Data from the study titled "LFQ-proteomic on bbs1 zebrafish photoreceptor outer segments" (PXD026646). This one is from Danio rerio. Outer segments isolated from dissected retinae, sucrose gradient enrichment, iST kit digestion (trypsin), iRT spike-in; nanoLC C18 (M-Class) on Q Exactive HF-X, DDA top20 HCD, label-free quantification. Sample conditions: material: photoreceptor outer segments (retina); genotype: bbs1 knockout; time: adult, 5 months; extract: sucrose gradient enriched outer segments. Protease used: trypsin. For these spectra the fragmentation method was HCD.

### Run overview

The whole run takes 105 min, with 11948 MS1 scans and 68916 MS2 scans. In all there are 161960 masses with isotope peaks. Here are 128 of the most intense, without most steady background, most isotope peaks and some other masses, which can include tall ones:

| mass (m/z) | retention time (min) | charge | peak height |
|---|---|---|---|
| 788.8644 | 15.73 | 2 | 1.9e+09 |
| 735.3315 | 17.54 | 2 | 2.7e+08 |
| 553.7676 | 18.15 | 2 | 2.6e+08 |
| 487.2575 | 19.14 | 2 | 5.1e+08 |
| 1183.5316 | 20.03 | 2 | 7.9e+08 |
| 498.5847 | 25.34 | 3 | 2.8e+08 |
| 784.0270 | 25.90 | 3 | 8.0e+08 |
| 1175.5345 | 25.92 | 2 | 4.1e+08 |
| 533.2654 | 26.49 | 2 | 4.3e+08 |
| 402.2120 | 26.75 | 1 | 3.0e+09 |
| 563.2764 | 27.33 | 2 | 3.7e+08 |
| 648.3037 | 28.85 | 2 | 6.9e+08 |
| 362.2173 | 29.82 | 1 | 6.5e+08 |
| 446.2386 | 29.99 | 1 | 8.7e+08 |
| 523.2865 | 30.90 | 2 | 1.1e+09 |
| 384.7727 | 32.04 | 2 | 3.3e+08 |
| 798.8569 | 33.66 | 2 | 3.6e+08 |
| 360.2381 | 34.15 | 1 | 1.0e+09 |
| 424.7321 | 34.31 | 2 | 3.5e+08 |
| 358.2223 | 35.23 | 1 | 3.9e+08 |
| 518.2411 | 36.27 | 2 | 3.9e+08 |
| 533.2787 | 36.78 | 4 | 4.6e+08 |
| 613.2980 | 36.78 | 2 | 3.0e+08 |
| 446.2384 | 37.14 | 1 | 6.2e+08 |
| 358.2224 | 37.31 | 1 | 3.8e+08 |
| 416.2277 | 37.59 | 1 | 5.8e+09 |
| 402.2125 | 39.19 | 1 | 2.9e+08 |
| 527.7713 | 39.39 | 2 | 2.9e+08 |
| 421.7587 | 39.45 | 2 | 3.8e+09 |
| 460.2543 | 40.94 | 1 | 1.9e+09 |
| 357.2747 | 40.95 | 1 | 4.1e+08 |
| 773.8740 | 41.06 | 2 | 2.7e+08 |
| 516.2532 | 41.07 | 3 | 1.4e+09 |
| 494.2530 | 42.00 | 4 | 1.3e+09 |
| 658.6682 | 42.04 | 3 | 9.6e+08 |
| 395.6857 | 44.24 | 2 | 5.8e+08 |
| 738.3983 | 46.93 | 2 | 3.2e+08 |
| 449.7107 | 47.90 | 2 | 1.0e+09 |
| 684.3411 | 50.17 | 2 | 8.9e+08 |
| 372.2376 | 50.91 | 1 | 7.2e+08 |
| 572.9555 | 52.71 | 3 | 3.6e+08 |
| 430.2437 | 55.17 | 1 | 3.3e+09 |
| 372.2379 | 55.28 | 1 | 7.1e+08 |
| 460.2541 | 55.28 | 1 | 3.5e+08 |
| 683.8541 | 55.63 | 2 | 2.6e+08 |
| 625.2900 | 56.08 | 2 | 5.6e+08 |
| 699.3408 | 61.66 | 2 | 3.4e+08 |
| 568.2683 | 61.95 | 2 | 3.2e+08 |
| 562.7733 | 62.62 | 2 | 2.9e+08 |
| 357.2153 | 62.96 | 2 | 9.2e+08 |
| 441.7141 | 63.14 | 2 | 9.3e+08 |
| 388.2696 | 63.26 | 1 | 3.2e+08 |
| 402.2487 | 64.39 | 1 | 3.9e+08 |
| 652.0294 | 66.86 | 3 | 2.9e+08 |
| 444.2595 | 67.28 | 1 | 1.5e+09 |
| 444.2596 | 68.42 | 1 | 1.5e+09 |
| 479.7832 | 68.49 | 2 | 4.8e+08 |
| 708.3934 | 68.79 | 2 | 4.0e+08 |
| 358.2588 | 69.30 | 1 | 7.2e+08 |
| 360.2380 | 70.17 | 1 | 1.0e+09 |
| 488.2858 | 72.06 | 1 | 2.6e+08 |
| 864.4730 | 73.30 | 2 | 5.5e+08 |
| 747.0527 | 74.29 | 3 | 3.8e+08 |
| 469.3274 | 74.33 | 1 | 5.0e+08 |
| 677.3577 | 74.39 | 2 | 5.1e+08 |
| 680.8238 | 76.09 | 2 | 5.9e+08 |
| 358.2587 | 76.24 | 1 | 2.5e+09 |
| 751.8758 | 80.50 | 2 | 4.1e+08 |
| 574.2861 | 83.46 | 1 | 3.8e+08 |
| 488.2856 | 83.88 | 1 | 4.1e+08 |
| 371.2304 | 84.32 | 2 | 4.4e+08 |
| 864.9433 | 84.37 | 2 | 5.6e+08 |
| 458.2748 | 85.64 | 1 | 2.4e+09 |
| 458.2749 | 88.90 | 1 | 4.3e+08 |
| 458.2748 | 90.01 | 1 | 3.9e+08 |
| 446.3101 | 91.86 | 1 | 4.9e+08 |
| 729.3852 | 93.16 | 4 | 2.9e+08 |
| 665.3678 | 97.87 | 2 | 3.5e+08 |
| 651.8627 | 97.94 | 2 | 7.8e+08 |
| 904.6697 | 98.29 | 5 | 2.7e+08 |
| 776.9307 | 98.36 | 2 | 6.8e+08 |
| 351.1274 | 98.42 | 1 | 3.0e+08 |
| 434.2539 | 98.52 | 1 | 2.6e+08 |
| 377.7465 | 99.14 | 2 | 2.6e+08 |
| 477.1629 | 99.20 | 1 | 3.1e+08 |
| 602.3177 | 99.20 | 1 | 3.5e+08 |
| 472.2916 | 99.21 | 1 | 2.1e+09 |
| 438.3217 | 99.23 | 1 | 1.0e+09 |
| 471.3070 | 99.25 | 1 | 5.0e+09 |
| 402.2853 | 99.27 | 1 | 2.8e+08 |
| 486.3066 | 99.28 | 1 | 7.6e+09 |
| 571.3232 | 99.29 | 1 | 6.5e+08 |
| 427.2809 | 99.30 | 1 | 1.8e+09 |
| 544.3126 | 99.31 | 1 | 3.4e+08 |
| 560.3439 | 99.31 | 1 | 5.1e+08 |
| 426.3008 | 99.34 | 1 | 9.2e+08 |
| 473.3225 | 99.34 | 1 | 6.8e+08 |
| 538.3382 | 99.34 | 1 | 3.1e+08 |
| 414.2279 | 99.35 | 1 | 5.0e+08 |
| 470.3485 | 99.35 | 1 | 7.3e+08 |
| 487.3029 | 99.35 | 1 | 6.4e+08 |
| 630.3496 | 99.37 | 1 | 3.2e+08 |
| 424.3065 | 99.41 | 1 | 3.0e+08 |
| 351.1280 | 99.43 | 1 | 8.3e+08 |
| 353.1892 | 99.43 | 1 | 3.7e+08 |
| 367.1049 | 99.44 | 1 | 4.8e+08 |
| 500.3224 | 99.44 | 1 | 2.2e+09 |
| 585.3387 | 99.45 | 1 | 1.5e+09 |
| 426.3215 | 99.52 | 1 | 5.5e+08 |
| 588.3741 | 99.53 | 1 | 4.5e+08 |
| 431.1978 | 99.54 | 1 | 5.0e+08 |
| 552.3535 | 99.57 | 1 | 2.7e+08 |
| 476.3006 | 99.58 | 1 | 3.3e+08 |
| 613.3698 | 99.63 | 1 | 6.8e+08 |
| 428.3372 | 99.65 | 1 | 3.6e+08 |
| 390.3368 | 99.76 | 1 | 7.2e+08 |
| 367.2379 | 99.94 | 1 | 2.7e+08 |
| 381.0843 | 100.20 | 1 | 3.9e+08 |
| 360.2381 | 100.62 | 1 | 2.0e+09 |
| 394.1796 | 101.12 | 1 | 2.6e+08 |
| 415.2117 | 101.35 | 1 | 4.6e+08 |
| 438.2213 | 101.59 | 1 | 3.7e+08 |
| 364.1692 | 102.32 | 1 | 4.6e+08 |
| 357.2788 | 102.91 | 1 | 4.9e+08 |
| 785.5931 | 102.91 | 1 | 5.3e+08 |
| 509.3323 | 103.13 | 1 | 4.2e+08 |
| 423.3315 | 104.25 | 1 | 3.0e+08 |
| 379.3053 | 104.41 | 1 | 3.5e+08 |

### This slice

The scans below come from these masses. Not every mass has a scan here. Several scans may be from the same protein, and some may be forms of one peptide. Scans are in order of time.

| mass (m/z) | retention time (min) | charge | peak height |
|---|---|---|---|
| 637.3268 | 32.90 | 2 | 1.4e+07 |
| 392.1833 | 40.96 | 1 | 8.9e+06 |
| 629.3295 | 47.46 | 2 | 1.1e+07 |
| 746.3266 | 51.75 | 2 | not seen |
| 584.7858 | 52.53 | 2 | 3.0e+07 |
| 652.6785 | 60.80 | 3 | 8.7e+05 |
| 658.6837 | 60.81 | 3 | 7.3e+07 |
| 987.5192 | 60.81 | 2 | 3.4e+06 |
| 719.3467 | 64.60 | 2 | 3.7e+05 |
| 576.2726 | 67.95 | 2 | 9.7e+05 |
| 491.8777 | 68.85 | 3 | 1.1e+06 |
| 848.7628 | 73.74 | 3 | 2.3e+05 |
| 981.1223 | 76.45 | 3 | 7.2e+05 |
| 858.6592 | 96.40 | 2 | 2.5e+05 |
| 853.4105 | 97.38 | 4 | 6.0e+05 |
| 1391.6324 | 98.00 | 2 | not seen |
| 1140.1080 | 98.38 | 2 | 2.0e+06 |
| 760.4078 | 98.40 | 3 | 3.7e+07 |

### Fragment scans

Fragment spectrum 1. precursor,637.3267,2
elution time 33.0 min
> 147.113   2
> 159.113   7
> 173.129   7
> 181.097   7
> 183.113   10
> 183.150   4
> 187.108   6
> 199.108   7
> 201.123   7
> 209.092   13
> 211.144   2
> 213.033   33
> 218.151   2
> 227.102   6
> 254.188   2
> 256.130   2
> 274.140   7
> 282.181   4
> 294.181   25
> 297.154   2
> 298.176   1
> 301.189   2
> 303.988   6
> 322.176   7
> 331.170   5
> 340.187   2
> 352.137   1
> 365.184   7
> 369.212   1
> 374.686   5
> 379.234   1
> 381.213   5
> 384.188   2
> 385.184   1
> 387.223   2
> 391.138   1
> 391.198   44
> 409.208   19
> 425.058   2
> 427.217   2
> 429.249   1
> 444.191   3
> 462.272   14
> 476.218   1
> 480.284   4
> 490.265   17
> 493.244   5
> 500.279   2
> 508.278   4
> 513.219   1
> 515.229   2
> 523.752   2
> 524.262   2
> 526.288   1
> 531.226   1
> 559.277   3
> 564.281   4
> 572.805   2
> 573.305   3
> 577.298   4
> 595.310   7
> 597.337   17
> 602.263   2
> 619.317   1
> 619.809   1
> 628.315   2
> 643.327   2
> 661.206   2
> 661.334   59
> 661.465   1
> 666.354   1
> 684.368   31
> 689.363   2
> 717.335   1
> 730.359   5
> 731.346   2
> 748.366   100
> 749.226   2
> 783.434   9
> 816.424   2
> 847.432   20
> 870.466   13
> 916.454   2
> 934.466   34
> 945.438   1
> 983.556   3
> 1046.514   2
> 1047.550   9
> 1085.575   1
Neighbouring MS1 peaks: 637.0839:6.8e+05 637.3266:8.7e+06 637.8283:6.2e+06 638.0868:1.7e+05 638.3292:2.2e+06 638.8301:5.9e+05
Ranking:
- EPISVSPAQM[Oxidation]AK - 99%
Annotation:
| m/z | ion |
|---|---|
| 147.113 | y1+ |
| 159.113 | internal-SV-CO |
| 183.150 | internal-PI-CO |
| 187.108 | internal-SV |
| 199.108 | a2+ |
| 201.123 | y2-NH3+ |
| 209.092 | b2-H2O+ |
| 211.144 | internal-PI |
| 218.151 | y2+ |
| 227.102 | b2+ |
| 256.130 | internal-SPA |
| 274.140 | internal-SVS |
| 297.154 | internal-PAQ |
| 298.176 | internal-PIS |
| 301.189 | y3-CH4SO+ |
| 322.176 | b3-H2O+ |
| 331.170 | y6++ |
| 340.187 | b3+ |
| 365.184 | y3+ |
| 374.686 | y7++ |
| 384.188 | internal-SPAQ |
| 387.223 | internal-ISVS |
| 409.208 | b4-H2O+ |
| 427.217 | b4+ |
| 444.191 | internal-PAQM[Oxidation] |
| 476.218 | y4-NH3+ |
| 493.244 | y4+ |
| 500.279 | y5-CH4SO+ |
| 508.278 | b5-H2O+ |
| 515.229 | internal-PAQM[Oxidation]A |
| 526.288 | b5+ |
| 564.281 | y5+ |
| 572.805 | y11++ |
| 573.305 | y11++ isotope |
| 595.310 | b6-H2O+ |
| 597.337 | y6-CH4SO+ |
| 628.315 | p-H2O++ |
| 661.334 | y6+ |
| 684.368 | y7-CH4SO+ |
| 730.359 | y7-H2O+ |
| 731.346 | y7-NH3+ |
| 748.366 | y7+ |
| 783.434 | y8-CH4SO+ |
| 847.432 | y8+ |
| 870.466 | y9-CH4SO+ |
| 916.454 | y9-H2O+ |
| 934.466 | y9+ |
| 983.556 | y10-CH4SO+ |
| 1047.550 | y10+ |

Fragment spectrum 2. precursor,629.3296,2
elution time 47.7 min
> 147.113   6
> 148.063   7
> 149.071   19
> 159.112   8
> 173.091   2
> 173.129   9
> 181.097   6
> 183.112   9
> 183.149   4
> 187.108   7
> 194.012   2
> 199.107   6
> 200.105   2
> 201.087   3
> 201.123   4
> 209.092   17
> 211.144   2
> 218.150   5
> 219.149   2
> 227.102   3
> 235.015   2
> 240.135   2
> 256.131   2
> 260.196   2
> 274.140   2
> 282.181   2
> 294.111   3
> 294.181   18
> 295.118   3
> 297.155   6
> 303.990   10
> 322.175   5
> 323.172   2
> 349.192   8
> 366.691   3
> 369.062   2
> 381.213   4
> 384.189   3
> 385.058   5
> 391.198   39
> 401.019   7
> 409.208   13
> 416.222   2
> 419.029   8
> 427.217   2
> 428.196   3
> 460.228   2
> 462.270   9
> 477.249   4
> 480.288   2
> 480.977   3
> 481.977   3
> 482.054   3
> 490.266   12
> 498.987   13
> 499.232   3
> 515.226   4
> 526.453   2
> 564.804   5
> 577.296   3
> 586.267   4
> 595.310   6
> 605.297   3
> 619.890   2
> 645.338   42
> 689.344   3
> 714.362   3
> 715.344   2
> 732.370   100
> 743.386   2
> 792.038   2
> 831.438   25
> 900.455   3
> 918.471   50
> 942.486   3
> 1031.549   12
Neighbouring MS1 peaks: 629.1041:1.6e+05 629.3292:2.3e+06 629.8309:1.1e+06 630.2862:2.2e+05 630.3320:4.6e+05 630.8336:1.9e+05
Against scan 1, this peptide measures about 15.99 Da lighter. Recurring here: scan 1's b2+, b4+, y1+ and y2+. Moved by the same mass, divided by the ion's charge: that scan's y3+ to 349.192, y4+ to 477.249, y6+ to 645.338, y6++ to 323.172, y7+ to 732.370.
Ranking:
- EPISVSPAQMAK - 99%
Annotation:
| m/z | ion |
|---|---|
| 147.113 | y1+ |
| 159.112 | internal-SV-CO |
| 183.149 | internal-PI-CO |
| 187.108 | internal-SV |
| 199.107 | a2+ |
| 201.123 | y2-NH3+ |
| 209.092 | b2-H2O+ |
| 211.144 | internal-PI |
| 218.150 | y2+ |
| 227.102 | b2+ |
| 256.131 | internal-SPA |
| 274.140 | internal-SVS |
| 297.155 | internal-PAQ |
| 322.175 | b3-H2O+ |
| 323.172 | y6++ |
| 349.192 | y3+ |
| 366.691 | y7++ |
| 384.189 | internal-SPAQ |
| 409.208 | b4-H2O+ |
| 416.222 | y8++ |
| 427.217 | b4+ |
| 428.196 | internal-PAQM |
| 477.249 | y4+ |
| 499.232 | internal-PAQMA |
| 564.804 | y11++ |
| 595.310 | b6-H2O+ |
| 645.338 | y6+ |
| 714.362 | y7-H2O+ |
| 715.344 | y7-NH3+ |
| 732.370 | y7+ |
| 831.438 | y8+ |
| 900.455 | y9-H2O+ |
| 918.471 | y9+ |
| 1031.549 | y10+ |

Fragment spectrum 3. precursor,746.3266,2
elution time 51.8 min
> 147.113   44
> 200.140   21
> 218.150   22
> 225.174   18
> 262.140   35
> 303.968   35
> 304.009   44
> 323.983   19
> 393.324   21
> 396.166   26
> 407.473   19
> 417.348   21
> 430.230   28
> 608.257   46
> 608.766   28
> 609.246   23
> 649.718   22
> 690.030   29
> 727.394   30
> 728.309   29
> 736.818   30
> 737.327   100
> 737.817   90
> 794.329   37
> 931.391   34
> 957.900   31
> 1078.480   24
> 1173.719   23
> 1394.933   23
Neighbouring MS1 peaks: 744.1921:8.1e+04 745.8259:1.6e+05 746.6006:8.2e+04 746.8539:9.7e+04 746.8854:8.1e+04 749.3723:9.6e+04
Ranking:
- QFHFHWGSSDDK via the M+1 peak - 99%
Annotation:
| m/z | ion |
|---|---|
| 147.113 | y1+ |
| 262.140 | y2+ |
| 396.166 | b3-NH3+ |
| 608.257 | y6+ |
| 736.818 | p-H2O++ |
| 737.327 | p-NH3++ |
| 794.329 | y7+ |
| 931.391 | y8+ |
| 1078.480 | y9+ |

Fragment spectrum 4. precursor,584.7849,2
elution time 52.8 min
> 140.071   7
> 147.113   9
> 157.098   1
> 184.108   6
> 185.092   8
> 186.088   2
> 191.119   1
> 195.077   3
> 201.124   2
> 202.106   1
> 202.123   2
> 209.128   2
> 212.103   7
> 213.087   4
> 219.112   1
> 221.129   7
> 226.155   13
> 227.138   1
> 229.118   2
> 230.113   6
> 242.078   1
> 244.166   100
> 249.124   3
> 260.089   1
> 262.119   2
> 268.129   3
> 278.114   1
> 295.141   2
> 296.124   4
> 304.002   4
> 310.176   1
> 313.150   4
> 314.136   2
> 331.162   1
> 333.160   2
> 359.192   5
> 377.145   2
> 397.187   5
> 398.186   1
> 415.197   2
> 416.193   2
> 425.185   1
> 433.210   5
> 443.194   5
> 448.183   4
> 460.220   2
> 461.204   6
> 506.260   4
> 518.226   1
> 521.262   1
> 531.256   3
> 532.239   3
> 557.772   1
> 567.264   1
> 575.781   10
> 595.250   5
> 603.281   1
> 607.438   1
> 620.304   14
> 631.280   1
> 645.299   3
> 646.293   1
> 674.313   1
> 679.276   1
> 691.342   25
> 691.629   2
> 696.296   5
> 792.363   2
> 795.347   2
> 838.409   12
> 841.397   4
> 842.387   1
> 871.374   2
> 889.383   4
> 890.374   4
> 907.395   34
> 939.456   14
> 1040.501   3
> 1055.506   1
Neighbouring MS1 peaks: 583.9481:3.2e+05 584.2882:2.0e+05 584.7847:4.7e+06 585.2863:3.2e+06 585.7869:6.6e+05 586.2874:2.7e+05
Ranking:
- QTTFANFDPK - 99%
Annotation:
| m/z | ion |
|---|---|
| 147.113 | y1+ |
| 186.088 | internal-AN |
| 191.119 | internal-FA-CO |
| 212.103 | b2-H2O+ |
| 213.087 | b2-NH3+ |
| 219.112 | internal-FA |
| 221.129 | internal-TF-CO |
| 226.155 | y2-H2O+ |
| 227.138 | y2-NH3+ |
| 230.113 | b2+ |
| 244.166 | y2+ |
| 249.124 | internal-TF |
| 262.119 | internal-NF |
| 313.150 | b3-H2O+ |
| 314.136 | b3-NH3+ |
| 331.162 | b3+ |
| 359.192 | y3+ |
| 377.145 | internal-NFD |
| 448.183 | internal-ANFD |
| 460.220 | b4-H2O+ |
| 461.204 | b4-NH3+ |
| 506.260 | y4+ |
| 531.256 | b5-H2O+ |
| 532.239 | b5-NH3+ |
| 575.781 | p-H2O++ |
| 603.281 | y5-NH3+ |
| 620.304 | y5+ |
| 645.299 | b6-H2O+ |
| 674.313 | y6-NH3+ |
| 691.342 | y6+ |
| 792.363 | b7-H2O+ |
| 838.409 | y7+ |
| 907.395 | b8-H2O+ |
| 939.456 | y8+ |
| 1040.501 | y9+ |

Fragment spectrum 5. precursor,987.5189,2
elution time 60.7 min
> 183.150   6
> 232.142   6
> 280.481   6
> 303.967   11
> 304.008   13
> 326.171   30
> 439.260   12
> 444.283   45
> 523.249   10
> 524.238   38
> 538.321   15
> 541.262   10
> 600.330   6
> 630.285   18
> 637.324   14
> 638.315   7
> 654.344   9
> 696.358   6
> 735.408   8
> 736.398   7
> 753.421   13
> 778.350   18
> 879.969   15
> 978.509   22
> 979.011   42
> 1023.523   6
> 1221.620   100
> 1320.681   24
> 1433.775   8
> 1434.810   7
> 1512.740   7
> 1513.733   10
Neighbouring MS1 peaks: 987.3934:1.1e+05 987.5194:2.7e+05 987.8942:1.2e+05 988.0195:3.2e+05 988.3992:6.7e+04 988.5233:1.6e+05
Ranking:
- QSPIDIVPTQAQHDPSLK - 90%
Annotation:
| m/z | ion |
|---|---|
| 326.171 | internal-PID |
| 444.283 | y4+ |
| 523.249 | b5-H2O+ |
| 524.238 | b5-NH3+ |
| 538.321 | internal-PIDIV |
| 541.262 | b5+ |
| 637.324 | b6-NH3+ |
| 654.344 | b6+ |
| 696.358 | y6+ |
| 735.408 | b7-H2O+ |
| 736.398 | b7-NH3+ |
| 753.421 | b7+ |
| 879.969 | y16++ |
| 978.509 | p-H2O++ |
| 979.011 | p-NH3++ |
| 1023.523 | y9+ |
| 1221.620 | y11+ |
| 1320.681 | y12+ |
| 1433.775 | y13+ |
| 1512.740 | b14-H2O+ |
| 1513.733 | b14-NH3+ |

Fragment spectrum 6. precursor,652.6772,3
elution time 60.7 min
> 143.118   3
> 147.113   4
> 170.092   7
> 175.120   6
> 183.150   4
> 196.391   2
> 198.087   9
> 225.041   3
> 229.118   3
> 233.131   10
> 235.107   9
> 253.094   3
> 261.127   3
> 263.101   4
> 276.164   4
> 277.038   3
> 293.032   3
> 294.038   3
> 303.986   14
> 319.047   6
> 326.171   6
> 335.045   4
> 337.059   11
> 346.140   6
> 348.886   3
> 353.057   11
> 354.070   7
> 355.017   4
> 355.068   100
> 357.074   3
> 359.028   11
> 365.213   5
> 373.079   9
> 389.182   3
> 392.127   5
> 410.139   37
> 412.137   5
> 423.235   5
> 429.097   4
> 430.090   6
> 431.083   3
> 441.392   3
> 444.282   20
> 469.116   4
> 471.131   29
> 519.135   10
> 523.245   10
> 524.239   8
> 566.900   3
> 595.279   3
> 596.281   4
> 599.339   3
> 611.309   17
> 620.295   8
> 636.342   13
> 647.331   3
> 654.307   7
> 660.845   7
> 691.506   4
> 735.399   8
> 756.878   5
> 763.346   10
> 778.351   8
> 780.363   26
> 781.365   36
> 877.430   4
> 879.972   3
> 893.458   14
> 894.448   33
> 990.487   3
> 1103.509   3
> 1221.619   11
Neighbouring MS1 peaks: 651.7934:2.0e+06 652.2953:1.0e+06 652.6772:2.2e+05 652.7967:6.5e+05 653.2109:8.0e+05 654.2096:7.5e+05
Ranking:
- QS[Dehydrated]PIDIVPTQAQHDPSLK - 25%
- QSPID[Dehydrated]IVPTQAQHDPSLK - 10%
- another sequence or form - 65%
The site of the modification is ambiguous.
Annotation for the first candidate:
| m/z | ion |
|---|---|
| 147.113 | y1+ |
| 170.092 | a2+ |
| 198.087 | b2+ |
| 444.282 | y4+ |
| 523.245 | b5+ |
| 611.309 | y11++ |
| 636.342 | b6+ |
| 660.845 | y12++ |
| 735.399 | b7+ |
| 756.878 | b14++ |
| 879.972 | y16++ |
| 1221.619 | y11+ |

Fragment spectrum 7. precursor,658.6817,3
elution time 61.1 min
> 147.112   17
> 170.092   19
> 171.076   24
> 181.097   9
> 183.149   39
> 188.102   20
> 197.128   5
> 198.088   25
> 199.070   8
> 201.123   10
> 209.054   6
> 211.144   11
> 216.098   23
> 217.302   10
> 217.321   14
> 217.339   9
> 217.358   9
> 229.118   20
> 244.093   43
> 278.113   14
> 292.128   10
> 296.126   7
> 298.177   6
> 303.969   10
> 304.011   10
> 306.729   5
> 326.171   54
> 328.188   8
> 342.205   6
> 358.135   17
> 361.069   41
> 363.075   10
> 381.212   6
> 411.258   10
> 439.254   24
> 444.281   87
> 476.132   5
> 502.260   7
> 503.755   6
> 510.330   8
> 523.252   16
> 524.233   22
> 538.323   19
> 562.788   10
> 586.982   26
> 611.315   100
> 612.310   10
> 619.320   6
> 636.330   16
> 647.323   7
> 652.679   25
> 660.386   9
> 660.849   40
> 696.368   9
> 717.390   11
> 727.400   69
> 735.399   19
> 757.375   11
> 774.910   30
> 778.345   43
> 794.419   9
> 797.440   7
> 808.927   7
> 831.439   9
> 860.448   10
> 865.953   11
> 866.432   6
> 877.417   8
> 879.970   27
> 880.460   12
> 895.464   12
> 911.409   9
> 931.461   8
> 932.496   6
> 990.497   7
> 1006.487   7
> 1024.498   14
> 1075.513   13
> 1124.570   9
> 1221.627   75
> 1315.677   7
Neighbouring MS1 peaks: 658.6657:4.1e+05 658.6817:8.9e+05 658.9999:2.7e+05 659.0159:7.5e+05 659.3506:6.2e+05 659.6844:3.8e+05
Same neutral mass as scan 5, at another charge and at about the same time. Shared peaks include that scan's y4+, y6+, y11+ and y16++.
Ranking:
- QSPIDIVPTQAQHDPSLK - 99%
Annotation:
| m/z | ion |
|---|---|
| 147.112 | y1+ |
| 183.149 | internal-PI-CO |
| 188.102 | a2+ |
| 197.128 | internal-VP |
| 198.088 | b2-H2O+ |
| 199.070 | b2-NH3+ |
| 201.123 | internal-SL |
| 211.144 | internal-PI |
| 216.098 | b2+ |
| 229.118 | internal-ID |
| 296.126 | b3-NH3+ |
| 298.177 | internal-SPI |
| 326.171 | internal-PID |
| 328.188 | internal-DIV |
| 342.205 | internal-IDI |
| 411.258 | internal-IVPT |
| 439.254 | internal-PIDI |
| 444.281 | y4+ |
| 503.755 | y9-NH3++ |
| 523.252 | b5-H2O+ |
| 524.233 | b5-NH3+ |
| 538.323 | internal-PIDIV |
| 562.788 | y10++ |
| 586.982 | y16+++ |
| 611.315 | y11++ |
| 636.330 | b6-H2O+ |
| 652.679 | p-H2O+++ |
| 660.849 | y12++ |
| 696.368 | y6+ |
| 717.390 | y13++ |
| 735.399 | b7-H2O+ |
| 757.375 | b14-NH3++ |
| 774.910 | y14++ |
| 831.439 | y15++ |
| 879.970 | y16++ |
| 895.464 | y8+ |
| 1006.487 | y9-NH3+ |
| 1124.570 | y10+ |
| 1221.627 | y11+ |

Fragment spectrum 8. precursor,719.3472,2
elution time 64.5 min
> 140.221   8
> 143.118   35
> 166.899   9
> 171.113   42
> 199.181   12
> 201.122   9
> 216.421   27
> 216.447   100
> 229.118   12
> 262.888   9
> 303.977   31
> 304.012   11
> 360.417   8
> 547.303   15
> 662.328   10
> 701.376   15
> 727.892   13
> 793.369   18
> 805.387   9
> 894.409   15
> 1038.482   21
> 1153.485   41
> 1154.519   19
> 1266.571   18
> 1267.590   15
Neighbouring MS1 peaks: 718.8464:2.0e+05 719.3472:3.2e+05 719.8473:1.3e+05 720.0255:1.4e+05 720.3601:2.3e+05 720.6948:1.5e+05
Ranking:
- AVLDSGTMDFAGPR via the M+1 peak - 99%
Annotation:
| m/z | ion |
|---|---|
| 143.118 | a2+ |
| 171.113 | b2+ |
| 201.122 | internal-LD-CO |
| 229.118 | internal-LD |
| 547.303 | y5+ |
| 662.328 | y6+ |
| 793.369 | y7+ |
| 894.409 | y8+ |
| 1038.482 | y10+ |
| 1153.485 | y11+ |
| 1266.571 | y12+ |

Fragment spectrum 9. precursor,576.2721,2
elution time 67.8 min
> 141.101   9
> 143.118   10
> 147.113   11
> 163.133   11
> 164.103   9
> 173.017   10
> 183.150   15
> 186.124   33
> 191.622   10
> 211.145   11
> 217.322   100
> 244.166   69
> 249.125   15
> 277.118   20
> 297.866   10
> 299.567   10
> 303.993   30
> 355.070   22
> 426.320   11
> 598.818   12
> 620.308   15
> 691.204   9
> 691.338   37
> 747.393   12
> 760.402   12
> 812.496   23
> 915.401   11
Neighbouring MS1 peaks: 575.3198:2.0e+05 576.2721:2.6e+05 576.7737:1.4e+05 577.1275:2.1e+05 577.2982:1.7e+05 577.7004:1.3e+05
Compared with scan 4, the neutral mass is about 17.03 Da lighter. Recurring here: scan 4's y1+, y2+, y5+ and y6+.
Ranking:
- [Gln->pyro-Glu]-QTTFANFDPK - 90%
Annotation:
| m/z | ion |
|---|---|
| 147.113 | y1+ |
| 244.166 | y2+ |
| 620.308 | y5+ |
| 691.338 | y6+ |

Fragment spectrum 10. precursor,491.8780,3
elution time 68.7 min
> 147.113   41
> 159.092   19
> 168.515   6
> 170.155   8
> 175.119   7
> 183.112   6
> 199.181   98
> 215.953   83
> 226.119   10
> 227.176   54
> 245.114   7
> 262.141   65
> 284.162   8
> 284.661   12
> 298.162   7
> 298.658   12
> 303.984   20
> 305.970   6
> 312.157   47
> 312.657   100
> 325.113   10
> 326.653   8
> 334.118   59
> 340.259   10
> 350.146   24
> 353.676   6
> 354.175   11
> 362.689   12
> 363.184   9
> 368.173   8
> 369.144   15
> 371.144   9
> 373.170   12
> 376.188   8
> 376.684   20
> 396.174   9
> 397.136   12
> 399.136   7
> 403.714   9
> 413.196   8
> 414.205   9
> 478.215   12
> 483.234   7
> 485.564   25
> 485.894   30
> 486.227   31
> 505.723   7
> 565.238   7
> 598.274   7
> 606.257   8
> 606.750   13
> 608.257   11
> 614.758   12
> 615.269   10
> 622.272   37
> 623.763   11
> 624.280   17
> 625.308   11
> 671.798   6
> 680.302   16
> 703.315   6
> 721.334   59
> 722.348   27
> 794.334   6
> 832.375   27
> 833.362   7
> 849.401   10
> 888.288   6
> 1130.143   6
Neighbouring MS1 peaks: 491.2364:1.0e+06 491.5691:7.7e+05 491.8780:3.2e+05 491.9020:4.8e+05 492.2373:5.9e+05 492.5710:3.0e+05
Ranking:
- [Gln->pyro-Glu]-QFHFHWGSSDDK - 99%
Annotation:
| m/z | ion |
|---|---|
| 147.113 | y1+ |
| 159.092 | imm. W |
| 245.114 | y2-NH3+ |
| 262.141 | y2+ |
| 368.173 | a3+ |
| 396.174 | b3+ |
| 505.723 | b8++ |
| 606.750 | b10++ |
| 608.257 | y6+ |
| 680.302 | b5+ |
| 794.334 | y7+ |

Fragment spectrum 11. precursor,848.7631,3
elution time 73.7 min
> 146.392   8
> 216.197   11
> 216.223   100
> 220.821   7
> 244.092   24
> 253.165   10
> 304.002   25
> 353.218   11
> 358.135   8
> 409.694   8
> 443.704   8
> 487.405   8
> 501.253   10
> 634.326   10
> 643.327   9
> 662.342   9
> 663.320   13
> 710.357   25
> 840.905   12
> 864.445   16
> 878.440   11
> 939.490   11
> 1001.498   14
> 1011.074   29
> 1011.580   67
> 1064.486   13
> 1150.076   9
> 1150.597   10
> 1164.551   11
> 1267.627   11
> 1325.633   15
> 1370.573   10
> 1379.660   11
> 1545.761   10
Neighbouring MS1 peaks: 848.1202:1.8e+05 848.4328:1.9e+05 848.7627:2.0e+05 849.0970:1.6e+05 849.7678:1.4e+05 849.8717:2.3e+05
Ranking:
- IRPTVQEDGGDVLYHGFEDGIVK - 90%
Annotation:
| m/z | ion |
|---|---|
| 253.165 | b2-NH3+ |
| 501.253 | y9++ |
| 634.326 | b12++ |
| 643.327 | y6-NH3+ |
| 840.905 | b15++ |
| 864.445 | y8+ |
| 939.490 | b8+ |
| 1001.498 | y9+ |
| 1150.076 | b21++ |
| 1164.551 | y10+ |
| 1267.627 | b12+ |

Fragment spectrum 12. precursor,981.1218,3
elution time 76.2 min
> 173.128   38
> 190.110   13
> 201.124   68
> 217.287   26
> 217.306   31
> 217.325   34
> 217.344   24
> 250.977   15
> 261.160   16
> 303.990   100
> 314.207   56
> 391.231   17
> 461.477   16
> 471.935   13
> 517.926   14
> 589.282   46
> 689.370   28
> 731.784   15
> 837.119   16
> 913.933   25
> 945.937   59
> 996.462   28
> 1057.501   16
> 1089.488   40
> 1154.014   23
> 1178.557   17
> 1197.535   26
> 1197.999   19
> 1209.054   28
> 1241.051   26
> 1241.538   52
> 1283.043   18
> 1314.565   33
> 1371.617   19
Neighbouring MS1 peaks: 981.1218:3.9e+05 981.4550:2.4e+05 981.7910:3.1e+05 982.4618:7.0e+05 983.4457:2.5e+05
Ranking:
- SLLFSSEGETPC[Carbamidomethyl]C[Carbamidomethyl]M[Oxidation]VDNYRPPQPLK - 90%
Annotation:
| m/z | ion |
|---|---|
| 173.128 | a2+ |
| 201.124 | b2+ |
| 314.207 | b3+ |
| 913.933 | y15-CH4SO++ |
| 945.937 | y15++ |
| 996.462 | y16++ |
| 1057.501 | y18-CH4SO++ |
| 1089.488 | y18++ |
| 1154.014 | y19++ |
| 1197.535 | y20++ |
| 1209.054 | y21-CH4SO++ |
| 1241.051 | y21++ |
| 1314.565 | y22++ |

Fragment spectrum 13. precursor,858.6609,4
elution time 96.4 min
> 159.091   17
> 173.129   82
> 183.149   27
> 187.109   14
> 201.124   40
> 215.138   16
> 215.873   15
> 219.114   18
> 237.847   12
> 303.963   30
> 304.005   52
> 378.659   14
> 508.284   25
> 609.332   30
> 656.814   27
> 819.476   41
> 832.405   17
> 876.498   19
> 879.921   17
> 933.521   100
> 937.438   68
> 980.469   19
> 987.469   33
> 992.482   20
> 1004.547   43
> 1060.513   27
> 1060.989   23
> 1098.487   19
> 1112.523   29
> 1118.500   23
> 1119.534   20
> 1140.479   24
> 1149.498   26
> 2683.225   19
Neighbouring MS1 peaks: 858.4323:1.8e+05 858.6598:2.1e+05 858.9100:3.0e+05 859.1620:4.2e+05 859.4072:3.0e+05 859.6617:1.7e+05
Ranking:
- SILNNGHSFQVDFVDDDNSSTLAGGPITGIYR and a sodium ion in place of a proton (+21.982 Da), position not fixed by the fragments - 40%
- another sequence or form - 60%
Annotation:
| m/z | ion |
|---|---|
| 173.129 | a2+ |
| 201.124 | b2+ |
| 215.138 | internal-TL |
| 508.284 | y4+ |
| 609.332 | y5+ |
| 656.814 | b12++ |
| 819.476 | y7+ |
| 876.498 | y8+ |
| 879.921 | y17++ |
| 933.521 | y9+ |
| 937.438 | y18++ |
| 1004.547 | y10+ |
| 1060.513 | y20++ |
| 1098.487 | b20-H2O++ |
| 1149.498 | b21-NH3++ |

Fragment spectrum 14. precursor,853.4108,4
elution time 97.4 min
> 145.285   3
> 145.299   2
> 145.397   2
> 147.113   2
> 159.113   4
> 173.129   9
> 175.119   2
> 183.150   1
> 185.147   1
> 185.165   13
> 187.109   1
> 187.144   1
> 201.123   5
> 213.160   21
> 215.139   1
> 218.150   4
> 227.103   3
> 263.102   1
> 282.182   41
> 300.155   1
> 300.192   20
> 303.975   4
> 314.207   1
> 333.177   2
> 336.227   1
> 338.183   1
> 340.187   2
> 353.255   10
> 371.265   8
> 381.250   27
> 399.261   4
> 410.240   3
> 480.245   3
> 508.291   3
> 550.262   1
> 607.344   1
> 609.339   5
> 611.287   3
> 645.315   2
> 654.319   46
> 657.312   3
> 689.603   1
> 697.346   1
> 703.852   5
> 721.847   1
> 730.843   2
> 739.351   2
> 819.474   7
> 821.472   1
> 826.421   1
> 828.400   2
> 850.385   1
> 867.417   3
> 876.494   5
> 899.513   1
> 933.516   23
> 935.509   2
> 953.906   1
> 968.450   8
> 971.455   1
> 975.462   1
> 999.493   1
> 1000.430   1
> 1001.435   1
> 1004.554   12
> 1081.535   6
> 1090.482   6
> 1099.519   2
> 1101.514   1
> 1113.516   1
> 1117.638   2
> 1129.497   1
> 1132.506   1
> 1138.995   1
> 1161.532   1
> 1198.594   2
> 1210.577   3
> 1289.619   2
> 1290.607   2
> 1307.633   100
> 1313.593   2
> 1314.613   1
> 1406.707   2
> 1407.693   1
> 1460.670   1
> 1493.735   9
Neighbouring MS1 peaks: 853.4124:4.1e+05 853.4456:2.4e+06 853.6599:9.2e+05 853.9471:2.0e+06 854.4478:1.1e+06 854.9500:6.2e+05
Ranking:
- SILNN[Deamidated]GHSFQVDFVDDDNSSTLAGGPITGIYR - 80%
- SILN[Deamidated]NGHSFQVDFVDDDNSSTLAGGPITGIYR - 15%
The site of the modification is ambiguous.
Annotation for the first candidate:
| m/z | ion |
|---|---|
| 173.129 | a2+ |
| 175.119 | y1+ |
| 201.123 | b2+ |
| 314.207 | b3+ |
| 338.183 | y2+ |
| 410.240 | y7++ |
| 508.291 | y4+ |
| 550.262 | b10++ |
| 609.339 | y5+ |
| 657.312 | b12++ |
| 721.847 | b13-H2O++ |
| 730.843 | b13++ |
| 819.474 | y7+ |
| 876.494 | y8+ |
| 933.516 | y9+ |
| 971.455 | b9+ |
| 1001.435 | b18-NH3++ |
| 1004.554 | y10+ |
| 1099.519 | b10+ |
| 1117.638 | y11+ |
| 1138.995 | b21-NH3++ |
| 1198.594 | b11+ |
| 1460.670 | b13+ |

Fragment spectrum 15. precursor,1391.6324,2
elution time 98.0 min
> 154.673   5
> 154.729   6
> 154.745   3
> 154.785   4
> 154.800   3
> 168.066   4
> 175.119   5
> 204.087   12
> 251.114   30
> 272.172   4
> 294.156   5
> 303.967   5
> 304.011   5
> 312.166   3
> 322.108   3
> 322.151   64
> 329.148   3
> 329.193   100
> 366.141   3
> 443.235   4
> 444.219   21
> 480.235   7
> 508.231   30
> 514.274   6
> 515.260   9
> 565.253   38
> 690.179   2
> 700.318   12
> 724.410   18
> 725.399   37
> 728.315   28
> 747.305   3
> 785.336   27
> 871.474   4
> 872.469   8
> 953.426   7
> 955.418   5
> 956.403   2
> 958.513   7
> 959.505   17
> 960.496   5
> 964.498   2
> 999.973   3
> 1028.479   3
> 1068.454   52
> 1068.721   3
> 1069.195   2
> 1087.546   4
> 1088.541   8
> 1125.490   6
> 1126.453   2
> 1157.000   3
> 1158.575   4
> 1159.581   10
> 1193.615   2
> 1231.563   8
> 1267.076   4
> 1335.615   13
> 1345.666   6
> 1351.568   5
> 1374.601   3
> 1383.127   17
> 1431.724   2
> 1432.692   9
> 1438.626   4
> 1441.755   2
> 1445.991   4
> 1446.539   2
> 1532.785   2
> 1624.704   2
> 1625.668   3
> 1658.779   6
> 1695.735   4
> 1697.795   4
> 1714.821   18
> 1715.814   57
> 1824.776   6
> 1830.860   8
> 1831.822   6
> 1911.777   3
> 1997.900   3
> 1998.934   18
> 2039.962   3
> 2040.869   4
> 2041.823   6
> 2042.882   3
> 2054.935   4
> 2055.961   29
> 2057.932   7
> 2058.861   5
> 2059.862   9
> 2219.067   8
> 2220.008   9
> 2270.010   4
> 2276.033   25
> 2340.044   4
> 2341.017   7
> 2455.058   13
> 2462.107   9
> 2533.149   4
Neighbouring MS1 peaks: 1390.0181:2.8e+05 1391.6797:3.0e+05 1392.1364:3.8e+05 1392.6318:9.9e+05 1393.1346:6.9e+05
Ranking:
- [Acetyl]-AHAWGYGPADGPESWAESFPIANGPR - 99%
Annotation:
| m/z | ion |
|---|---|
| 175.119 | y1+ |
| 251.114 | b2+ |
| 272.172 | y2+ |
| 294.156 | a3+ |
| 312.166 | y3-NH3+ |
| 322.151 | b3+ |
| 329.193 | y3+ |
| 443.235 | y4+ |
| 480.235 | a4+ |
| 508.231 | b4+ |
| 514.274 | y5+ |
| 565.253 | b5+ |
| 700.318 | a6+ |
| 724.410 | y7+ |
| 728.315 | b6+ |
| 785.336 | b7+ |
| 871.474 | y8+ |
| 953.426 | b9+ |
| 956.403 | b18++ |
| 958.513 | y9+ |
| 1068.454 | b10+ |
| 1087.546 | y10+ |
| 1351.568 | b13+ |
| 1383.127 | p-NH3++ |
| 1695.735 | b16+ |
| 1697.795 | y16-NH3+ |
| 1714.821 | y16+ |
| 1824.776 | b17+ |
| 1911.777 | b18+ |
| 2040.869 | b19-H2O+ |
| 2054.935 | y20+ |
| 2058.861 | b19+ |
| 2059.862 | b19+ isotope |
| 2340.044 | b22+ |

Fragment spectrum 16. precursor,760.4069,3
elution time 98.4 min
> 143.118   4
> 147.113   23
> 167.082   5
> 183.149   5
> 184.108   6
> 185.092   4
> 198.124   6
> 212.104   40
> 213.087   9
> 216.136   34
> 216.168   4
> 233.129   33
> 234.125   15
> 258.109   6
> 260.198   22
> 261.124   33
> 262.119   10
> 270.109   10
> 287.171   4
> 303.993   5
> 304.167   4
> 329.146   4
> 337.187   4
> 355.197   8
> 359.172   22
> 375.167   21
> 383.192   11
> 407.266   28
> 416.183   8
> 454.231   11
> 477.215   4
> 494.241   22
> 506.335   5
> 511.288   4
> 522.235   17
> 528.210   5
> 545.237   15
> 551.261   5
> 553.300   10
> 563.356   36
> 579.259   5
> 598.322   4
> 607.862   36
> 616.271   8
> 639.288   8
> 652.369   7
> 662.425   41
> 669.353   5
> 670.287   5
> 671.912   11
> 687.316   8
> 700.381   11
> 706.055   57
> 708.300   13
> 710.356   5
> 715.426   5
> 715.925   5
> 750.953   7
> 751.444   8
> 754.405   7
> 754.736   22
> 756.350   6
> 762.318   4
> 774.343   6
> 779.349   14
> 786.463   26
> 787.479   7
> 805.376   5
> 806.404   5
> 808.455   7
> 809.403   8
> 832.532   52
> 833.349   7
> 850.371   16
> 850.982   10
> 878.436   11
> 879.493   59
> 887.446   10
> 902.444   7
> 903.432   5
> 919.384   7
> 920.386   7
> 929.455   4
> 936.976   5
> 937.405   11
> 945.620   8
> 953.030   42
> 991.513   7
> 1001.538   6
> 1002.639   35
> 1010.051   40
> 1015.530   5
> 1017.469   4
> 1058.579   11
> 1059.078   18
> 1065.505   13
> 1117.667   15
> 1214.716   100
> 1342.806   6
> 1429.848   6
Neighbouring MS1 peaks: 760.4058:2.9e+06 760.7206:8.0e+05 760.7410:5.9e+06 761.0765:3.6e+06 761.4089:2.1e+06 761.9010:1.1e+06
Ranking:
- YPNFGEAASKPDGLAVVGVFLK - 99%
Annotation:
| m/z | ion |
|---|---|
| 147.113 | y1+ |
| 184.108 | internal-PN-CO |
| 185.092 | internal-PD-CO |
| 198.124 | internal-SK-H2O |
| 212.104 | internal-PN |
| 213.087 | internal-PD |
| 216.136 | internal-SK |
| 233.129 | a2+ |
| 234.125 | internal-NF-CO |
| 258.109 | internal-GEA |
| 260.198 | y2+ |
| 261.124 | b2+ |
| 262.119 | internal-NF |
| 270.109 | internal-PDG |
| 287.171 | internal-ASK |
| 304.167 | internal-GVF |
| 329.146 | internal-GEAA |
| 359.172 | internal-PNF |
| 375.167 | b3+ |
| 383.192 | internal-PDGL |
| 407.266 | y3+ |
| 454.231 | internal-PDGLA |
| 494.241 | a4+ |
| 506.335 | y4+ |
| 522.235 | b4+ |
| 545.237 | internal-PNFGE |
| 551.261 | a5+ |
| 553.300 | internal-PDGLAV |
| 563.356 | y5+ |
| 579.259 | b5+ |
| 607.862 | y12++ |
| 616.271 | internal-PNFGEA |
| 639.288 | b12++ |
| 662.425 | y6+ |
| 671.912 | y13++ |
| 706.055 | y21+++ |
| 708.300 | b6+ |
| 715.426 | y14++ |
| 715.925 | y14++ isotope |
| 754.405 | p-H2O+++ |
| 754.736 | p-NH3+++ |
| 762.318 | b7-NH3+ |
| 786.463 | y16++ |
| 809.403 | b16++ |
| 832.532 | y8+ |
| 833.349 | b8-NH3+ |
| 850.371 | b8+ |
| 850.982 | y17++ |
| 878.436 | b18-H2O++ |
| 879.493 | y18++ |
| 887.446 | b18++ |
| 920.386 | b9-NH3+ |
| 936.976 | b19++ |
| 937.405 | b9+ |
| 945.620 | y9+ |
| 953.030 | y19++ |
| 1001.538 | y20-NH3++ |
| 1002.639 | y10+ |
| 1010.051 | y20++ |
| 1058.579 | y21++ |
| 1059.078 | y21++ isotope |
| 1065.505 | b10+ |
| 1117.667 | y11+ |
| 1214.716 | y12+ |
| 1342.806 | y13+ |
| 1429.848 | y14+ |

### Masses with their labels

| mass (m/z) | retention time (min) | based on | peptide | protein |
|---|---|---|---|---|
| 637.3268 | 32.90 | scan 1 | EPISVSPAQM[Oxidation]AK | cahz |
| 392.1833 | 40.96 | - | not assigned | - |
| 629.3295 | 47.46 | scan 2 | EPISVSPAQMAK | cahz |
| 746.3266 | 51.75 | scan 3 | QFHFHWGSSDDK via the M+1 peak | cahz |
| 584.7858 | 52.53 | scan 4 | QTTFANFDPK | cahz |
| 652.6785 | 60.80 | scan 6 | QS[Dehydrated]PIDIVPTQAQHDPSLK (only a guess) | cahz, if the peptide is right |
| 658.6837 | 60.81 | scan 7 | QSPIDIVPTQAQHDPSLK | cahz |
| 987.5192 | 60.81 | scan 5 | QSPIDIVPTQAQHDPSLK | cahz |
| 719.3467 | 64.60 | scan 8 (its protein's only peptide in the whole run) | AVLDSGTMDFAGPR via the M+1 peak | nfu1 (rests on one peptide) |
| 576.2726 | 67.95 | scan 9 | [Gln->pyro-Glu]-QTTFANFDPK | cahz |
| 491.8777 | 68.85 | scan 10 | [Gln->pyro-Glu]-QFHFHWGSSDDK | cahz |
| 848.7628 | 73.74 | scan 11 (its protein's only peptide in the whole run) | IRPTVQEDGGDVLYHGFEDGIVK | nfu1 (rests on one peptide) |
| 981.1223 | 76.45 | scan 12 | SLLFSSEGETPC[Carbamidomethyl]C[Carbamidomethyl]M[Oxidation]VDNYRPPQPLK | cahz |
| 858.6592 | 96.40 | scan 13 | SILNNGHSFQVDFVDDDNSSTLAGGPITGIYR, carrying a sodium ion in place of a proton (+21.982 Da) at an undetermined site (only a guess) | cahz, if the peptide is right |
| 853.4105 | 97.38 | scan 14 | SILNN[Deamidated]GHSFQVDFVDDDNSSTLAGGPITGIYR (site uncertain) | cahz |
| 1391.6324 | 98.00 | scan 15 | [Acetyl]-AHAWGYGPADGPESWAESFPIANGPR | cahz |
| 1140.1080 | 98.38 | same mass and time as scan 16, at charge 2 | YPNFGEAASKPDGLAVVGVFLK | cahz |
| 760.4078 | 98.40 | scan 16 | YPNFGEAASKPDGLAVVGVFLK | cahz |

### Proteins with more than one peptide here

- Scans 1, 2, 3, 4, 5, 7, 9, 10, 12, 14, 15 and 16: 8 peptides of Carbonic anhydrase (cahz, Q92051). These scans cover residues 2-45, 58-89, 92-103, 127-148, 172-181, 213-224 and 227-251 of its 260 residues. Scans 6 and 13 may belong here too.
- Scans 8 and 11: 2 peptides of NFU1 iron-sulfur cluster scaffold homolog, mitochondrial isoform X1 (nfu1, A0AC58G6J7). These scans cover residues 87-100 and 191-213 of its 259 residues.